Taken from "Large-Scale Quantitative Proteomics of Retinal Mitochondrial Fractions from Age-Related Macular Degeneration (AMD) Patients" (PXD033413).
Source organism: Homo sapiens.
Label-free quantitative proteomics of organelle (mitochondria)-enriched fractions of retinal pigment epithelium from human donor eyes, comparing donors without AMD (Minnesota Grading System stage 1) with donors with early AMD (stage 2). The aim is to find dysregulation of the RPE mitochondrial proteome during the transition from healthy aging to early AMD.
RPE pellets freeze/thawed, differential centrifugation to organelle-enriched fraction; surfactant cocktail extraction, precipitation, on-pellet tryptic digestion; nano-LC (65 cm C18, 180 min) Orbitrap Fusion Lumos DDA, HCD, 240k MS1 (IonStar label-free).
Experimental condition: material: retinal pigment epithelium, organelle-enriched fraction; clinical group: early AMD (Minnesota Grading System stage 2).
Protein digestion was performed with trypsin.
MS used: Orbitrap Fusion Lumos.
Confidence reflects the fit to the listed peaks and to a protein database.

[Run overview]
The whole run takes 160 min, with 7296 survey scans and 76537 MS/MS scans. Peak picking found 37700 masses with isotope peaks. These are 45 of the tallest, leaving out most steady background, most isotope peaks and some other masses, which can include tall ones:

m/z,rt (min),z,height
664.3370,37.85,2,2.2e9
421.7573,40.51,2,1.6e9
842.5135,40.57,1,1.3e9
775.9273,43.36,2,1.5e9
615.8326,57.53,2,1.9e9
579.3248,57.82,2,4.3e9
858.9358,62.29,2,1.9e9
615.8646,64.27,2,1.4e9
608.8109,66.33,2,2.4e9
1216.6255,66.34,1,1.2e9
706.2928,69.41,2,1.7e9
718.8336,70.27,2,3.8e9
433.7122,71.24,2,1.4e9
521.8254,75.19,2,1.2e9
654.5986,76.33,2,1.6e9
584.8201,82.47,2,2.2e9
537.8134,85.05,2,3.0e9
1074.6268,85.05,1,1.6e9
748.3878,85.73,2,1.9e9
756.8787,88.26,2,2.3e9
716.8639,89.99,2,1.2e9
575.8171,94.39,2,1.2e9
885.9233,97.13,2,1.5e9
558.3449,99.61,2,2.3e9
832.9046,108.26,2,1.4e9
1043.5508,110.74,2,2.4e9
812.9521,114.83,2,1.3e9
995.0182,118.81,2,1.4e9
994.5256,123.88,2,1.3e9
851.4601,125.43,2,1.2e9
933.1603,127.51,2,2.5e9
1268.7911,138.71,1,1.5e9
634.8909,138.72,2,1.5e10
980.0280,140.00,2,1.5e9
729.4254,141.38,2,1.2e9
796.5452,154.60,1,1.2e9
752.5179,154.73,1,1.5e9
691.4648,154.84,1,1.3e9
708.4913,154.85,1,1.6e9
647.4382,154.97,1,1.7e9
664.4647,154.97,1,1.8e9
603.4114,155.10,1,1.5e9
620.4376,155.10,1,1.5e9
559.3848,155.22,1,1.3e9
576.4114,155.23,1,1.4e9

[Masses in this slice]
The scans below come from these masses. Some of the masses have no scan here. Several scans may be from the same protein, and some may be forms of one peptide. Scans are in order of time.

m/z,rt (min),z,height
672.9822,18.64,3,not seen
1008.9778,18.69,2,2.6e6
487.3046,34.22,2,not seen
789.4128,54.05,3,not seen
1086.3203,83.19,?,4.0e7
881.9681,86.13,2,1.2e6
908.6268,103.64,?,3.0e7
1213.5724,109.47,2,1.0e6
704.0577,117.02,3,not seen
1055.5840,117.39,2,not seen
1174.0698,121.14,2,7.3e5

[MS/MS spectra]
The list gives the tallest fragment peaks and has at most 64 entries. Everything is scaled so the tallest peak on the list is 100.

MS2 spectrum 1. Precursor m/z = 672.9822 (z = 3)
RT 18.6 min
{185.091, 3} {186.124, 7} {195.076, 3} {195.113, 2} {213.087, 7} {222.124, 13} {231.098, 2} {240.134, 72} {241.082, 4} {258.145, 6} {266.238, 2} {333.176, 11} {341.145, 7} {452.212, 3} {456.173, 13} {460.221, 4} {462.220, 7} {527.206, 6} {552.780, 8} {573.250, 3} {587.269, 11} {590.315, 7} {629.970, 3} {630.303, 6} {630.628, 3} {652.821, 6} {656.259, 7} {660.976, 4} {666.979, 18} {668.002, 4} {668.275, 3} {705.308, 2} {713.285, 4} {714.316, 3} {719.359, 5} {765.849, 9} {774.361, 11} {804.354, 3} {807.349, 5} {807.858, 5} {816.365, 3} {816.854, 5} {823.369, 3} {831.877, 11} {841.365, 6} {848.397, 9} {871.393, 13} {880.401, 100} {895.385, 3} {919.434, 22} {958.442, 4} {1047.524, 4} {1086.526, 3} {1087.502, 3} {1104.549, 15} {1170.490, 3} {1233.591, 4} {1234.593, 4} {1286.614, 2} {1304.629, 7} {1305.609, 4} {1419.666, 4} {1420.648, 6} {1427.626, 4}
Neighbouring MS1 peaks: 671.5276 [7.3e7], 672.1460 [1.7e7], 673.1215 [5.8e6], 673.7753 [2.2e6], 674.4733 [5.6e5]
Leading candidate: EKPDQDAEGKAEEKEGEK
Assignment confidence: 0.99
From: Brain acid soluble protein 1 (BASP1, P80723)
Labelled peaks: 185.091 internal PD-CO; 186.124 internal GK; 213.087 internal PD; 240.134 b2-H2O; 258.145 b2; 333.176 y3; 341.145 internal PDQ; 452.212 b4-H2O; 456.173 internal PDQD; 460.221 y8(2+); 462.220 y4; 527.206 internal PDQDA; 552.780 y10(2+); 587.269 y16(3+); 590.315 y5; 629.970 y17(3+); 630.303 y17(3+) M+1; 652.821 y12(2+); 666.979 precursor-H2O(3+); 705.308 b13-H2O(2+); 714.316 b13(2+); 719.359 y6; 765.849 y14-NH3(2+); 774.361 y14(2+); 823.369 y15-NH3(2+); 831.877 y15(2+); 848.397 y7; 871.393 b16(2+); 880.401 y16(2+); 895.385 b8-H2O; 919.434 y8; 1047.524 y9; 1104.549 y10; 1233.591 y11; 1234.593 y11 M+1; 1286.614 y12-H2O; 1304.629 y12; 1419.666 y13; 1427.626 b13

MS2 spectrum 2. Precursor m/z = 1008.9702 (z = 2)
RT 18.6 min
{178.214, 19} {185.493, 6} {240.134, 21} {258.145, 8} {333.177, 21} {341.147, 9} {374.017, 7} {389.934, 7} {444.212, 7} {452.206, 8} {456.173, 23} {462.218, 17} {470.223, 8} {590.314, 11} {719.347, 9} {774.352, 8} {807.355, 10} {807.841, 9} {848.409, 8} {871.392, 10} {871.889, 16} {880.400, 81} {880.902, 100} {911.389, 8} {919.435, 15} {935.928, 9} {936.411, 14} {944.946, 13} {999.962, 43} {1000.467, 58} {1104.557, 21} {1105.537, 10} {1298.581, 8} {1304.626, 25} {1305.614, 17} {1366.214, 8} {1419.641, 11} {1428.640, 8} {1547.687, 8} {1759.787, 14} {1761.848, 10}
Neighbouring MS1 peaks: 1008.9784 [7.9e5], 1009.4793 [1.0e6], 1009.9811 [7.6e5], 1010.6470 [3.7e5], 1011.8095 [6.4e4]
Same neutral mass as scan 1, in a different charge state and at about the same time. Shared peaks include scan 1's y6, y7, y8, y10, y12, y13, y14(2+) and y16(2+).
Leading candidate: EKPDQDAEGKAEEKEGEK
Assignment confidence: 0.99
From: Brain acid soluble protein 1 (BASP1, P80723)
Labelled peaks: 240.134 b2-H2O; 258.145 b2; 333.177 y3; 341.147 internal PDQ; 444.212 y4-H2O; 452.206 b4-H2O; 456.173 internal PDQD; 462.218 y4; 470.223 b4; 590.314 y5; 719.347 y6; 774.352 y14(2+); 848.409 y7; 871.392 b16(2+); 871.889 y16-NH3(2+); 880.400 y16(2+); 880.902 y16(2+) M+1; 919.435 y8; 935.928 b17(2+); 999.962 precursor-H2O(2+); 1000.467 precursor-NH3(2+); 1104.557 y10; 1298.581 b12; 1304.626 y12; 1419.641 y13; 1759.787 y16

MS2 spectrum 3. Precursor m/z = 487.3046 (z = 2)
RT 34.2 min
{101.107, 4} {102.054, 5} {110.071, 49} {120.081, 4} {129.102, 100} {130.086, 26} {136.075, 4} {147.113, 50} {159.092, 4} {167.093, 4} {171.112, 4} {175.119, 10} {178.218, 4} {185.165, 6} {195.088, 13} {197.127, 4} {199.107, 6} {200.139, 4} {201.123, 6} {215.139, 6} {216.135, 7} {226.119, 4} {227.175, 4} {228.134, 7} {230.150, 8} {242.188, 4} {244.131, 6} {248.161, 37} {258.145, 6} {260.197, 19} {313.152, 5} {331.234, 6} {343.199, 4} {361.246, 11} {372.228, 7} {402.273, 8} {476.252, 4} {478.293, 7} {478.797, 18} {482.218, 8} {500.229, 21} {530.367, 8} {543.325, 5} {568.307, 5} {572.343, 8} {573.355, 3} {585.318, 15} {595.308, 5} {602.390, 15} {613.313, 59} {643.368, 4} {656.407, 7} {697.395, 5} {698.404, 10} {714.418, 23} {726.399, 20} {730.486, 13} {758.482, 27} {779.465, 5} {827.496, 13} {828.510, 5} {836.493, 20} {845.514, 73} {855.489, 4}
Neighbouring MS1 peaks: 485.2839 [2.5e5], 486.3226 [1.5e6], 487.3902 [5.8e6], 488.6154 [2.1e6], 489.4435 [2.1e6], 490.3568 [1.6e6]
Leading candidate: TQITKAAIK
Assignment confidence: 0.95
From: SR-related and CTD-associated factor 8 (SCAF8, Q9UPN6)
Labelled peaks: 101.107 imm K; 129.102 y1-H2O; 130.086 y1-NH3; 147.113 y1; 242.188 y2-H2O; 260.197 y2; 331.234 y3; 343.199 b3; 372.228 internal TKAA; 402.273 y4; 478.293 precursor-H2O(2+); 478.797 precursor-NH3(2+); 530.367 y5; 572.343 b5; 643.368 b6; 697.395 b7-NH3; 714.418 b7; 827.496 b8

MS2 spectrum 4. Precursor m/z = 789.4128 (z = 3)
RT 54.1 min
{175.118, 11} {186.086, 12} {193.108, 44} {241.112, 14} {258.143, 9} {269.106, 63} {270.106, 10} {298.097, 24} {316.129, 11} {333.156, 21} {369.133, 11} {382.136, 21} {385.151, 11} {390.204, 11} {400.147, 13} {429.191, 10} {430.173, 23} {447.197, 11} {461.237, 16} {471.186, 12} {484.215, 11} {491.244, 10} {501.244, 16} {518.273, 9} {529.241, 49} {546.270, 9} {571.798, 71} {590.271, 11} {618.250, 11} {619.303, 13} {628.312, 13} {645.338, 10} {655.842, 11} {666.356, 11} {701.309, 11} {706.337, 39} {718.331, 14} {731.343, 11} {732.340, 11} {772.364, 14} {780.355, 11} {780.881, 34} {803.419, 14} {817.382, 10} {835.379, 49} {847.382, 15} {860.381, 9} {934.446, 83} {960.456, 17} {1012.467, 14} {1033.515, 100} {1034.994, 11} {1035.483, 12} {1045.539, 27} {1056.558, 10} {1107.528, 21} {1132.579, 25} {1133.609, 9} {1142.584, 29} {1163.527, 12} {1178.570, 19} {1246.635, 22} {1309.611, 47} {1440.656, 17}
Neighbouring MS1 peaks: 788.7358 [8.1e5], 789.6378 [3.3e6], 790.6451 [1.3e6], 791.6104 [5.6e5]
Leading candidate: AKSELTLTPDPAPPMAHSPLHR
Assignment confidence: 0.60
From: Sphingosine kinase 2 (SPHK2, Q9NRA0), if the peptide is right
Labelled peaks: 175.118 y1; 571.798 y10(2+); 655.842 y12(2+); 1045.539 y9; 1056.558 b10; 1142.584 y10
Another precursor seems to contribute: HMMAFIEQEANEK, charge 2, m/z 789.36; its peaks: 269.106 b2; 400.147 b3; 461.237 y4; 471.186 b4; 618.250 b5; 718.331 y6; 847.382 y7; 860.381 b7; 960.456 y8; 1107.528 y9; 1178.570 y10; 1309.611 y11; 1440.656 y12

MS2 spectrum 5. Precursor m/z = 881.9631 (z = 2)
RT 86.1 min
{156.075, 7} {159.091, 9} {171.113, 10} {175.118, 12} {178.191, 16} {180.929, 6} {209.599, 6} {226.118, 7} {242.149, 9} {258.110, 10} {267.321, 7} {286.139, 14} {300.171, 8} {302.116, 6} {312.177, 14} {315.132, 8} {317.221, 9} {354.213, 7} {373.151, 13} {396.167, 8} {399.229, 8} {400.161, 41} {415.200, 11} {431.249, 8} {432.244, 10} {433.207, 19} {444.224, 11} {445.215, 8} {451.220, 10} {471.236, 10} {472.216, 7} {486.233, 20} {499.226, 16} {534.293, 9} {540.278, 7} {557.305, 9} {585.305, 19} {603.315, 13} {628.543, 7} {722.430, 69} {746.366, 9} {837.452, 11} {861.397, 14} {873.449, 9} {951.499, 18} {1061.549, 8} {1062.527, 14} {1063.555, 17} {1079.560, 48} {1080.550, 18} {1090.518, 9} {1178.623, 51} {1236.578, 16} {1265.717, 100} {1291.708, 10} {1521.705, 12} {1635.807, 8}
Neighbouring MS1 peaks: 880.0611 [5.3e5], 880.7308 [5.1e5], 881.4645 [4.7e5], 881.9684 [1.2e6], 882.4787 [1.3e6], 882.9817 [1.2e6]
Leading candidate: VADWLVQNDPSLLHR
Assignment confidence: 0.99
From: Centrosomal protein of 170 kDa protein B (CEP170B, Q9Y4F5)
Labelled peaks: 159.091 imm W; 171.113 b2; 175.118 y1; 286.139 b3; 312.177 y2; 373.151 internal ADW; 444.224 a4; 472.216 b4; 486.233 internal ADWL; 540.278 y9(2+); 557.305 a5; 585.305 b5; 722.430 y6; 837.452 y7; 873.449 precursor-NH3(2+); 951.499 y8; 1061.549 y9-H2O; 1062.527 y9-NH3; 1079.560 y9; 1178.623 y10; 1291.708 y11

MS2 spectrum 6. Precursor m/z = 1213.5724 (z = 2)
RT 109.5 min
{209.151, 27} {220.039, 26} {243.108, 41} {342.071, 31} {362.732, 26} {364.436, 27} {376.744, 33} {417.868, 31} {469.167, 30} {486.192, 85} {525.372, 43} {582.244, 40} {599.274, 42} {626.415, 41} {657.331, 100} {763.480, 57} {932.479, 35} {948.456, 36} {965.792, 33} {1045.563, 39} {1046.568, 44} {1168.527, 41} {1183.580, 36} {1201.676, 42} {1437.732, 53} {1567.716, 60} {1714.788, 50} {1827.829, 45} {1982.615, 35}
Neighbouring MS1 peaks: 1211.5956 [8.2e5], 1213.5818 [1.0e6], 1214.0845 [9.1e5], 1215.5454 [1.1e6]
Leading candidate: NQNEIIFGLNDGYYGAPFEHK
Assignment confidence: 0.90
From: UV radiation resistance-associated gene protein (UVRAG, Q9P2Y5)
Labelled peaks: 243.108 b2; 469.167 b4-NH3; 486.192 b4; 582.244 b5-NH3; 599.274 b5; 657.331 y5; 948.456 y8; 1168.527 y10; 1567.716 y14; 1714.788 y15

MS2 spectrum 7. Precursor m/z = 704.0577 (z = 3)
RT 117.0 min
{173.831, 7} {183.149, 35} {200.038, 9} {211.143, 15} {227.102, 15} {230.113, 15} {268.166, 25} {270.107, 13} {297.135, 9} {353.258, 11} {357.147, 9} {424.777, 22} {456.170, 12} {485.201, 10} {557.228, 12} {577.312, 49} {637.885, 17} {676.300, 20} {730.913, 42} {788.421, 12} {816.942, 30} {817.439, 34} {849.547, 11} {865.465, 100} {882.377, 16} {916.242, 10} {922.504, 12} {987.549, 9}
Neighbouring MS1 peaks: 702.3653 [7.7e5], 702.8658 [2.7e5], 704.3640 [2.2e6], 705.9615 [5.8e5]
Leading candidate: GLPLPGDGEITPDLLPRPPR
Assignment confidence: 0.90
From: Sphingosine kinase 2 (SPHK2, Q9NRA0)
Labelled peaks: 183.149 internal LP-CO; 211.143 internal LP; 268.166 b3; 270.107 internal PGD; 424.777 y7(2+); 456.170 internal PGDGE; 637.885 y11(2+); 730.913 y13(2+); 788.421 y14(2+); 816.942 y15(2+); 817.439 y15(2+) M+1; 865.465 y16(2+)

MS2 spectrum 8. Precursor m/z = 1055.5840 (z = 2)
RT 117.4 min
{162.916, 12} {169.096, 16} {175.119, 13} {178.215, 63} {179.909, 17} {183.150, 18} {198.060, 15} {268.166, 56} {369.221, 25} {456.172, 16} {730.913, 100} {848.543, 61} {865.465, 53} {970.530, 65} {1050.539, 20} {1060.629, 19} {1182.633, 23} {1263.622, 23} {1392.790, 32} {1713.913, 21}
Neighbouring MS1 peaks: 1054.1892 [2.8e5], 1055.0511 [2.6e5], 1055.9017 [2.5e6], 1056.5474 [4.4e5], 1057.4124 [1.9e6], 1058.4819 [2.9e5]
Same neutral mass as scan 7, at another charge and at about the same time. Recurring here: that scan's b3, y13(2+) and y16(2+).
Leading candidate: GLPLPGDGEITPDLLPRPPR
Assignment confidence: 0.90
From: Sphingosine kinase 2 (SPHK2, Q9NRA0)
Labelled peaks: 175.119 y1; 268.166 b3; 369.221 y3; 456.172 internal PGDGE; 730.913 y13(2+); 848.543 y7; 865.465 y16(2+); 970.530 y18(2+); 1050.539 b11; 1060.629 y9

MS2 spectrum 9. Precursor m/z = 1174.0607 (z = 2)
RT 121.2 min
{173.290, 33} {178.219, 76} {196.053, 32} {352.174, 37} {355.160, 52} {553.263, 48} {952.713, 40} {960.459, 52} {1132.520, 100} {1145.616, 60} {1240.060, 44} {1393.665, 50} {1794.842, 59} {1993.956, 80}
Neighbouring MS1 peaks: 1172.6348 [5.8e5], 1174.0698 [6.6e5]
Leading candidate: APGEPTPASFFIGDQN[+0.9840]GDAVLSR
Assignment confidence: 0.55
From: Centrosomal protein of 170 kDa protein B (CEP170B, Q9Y4F5), if the peptide is right
Labelled peaks: 355.160 b4; 553.263 b6; 960.459 y9; 1132.520 y11; 1794.842 y17

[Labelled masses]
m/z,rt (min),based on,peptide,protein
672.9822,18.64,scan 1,EKPDQDAEGKAEEKEGEK,BASP1
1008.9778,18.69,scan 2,EKPDQDAEGKAEEKEGEK,BASP1
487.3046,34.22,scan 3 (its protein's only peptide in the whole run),TQITKAAIK,SCAF8 (rests on one peptide)
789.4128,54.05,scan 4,AKSELTLTPDPAPPMAHSPLHR (uncertain),"SPHK2, if the peptide is right"
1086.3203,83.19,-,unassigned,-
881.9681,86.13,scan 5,VADWLVQNDPSLLHR,CEP170B
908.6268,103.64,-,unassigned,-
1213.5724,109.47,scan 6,NQNEIIFGLNDGYYGAPFEHK,UVRAG
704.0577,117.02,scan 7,GLPLPGDGEITPDLLPRPPR,SPHK2
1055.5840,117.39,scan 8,GLPLPGDGEITPDLLPRPPR,SPHK2
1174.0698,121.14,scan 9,APGEPTPASFFIGDQN[+0.9840]GDAVLSR (uncertain),"CEP170B, if the peptide is right"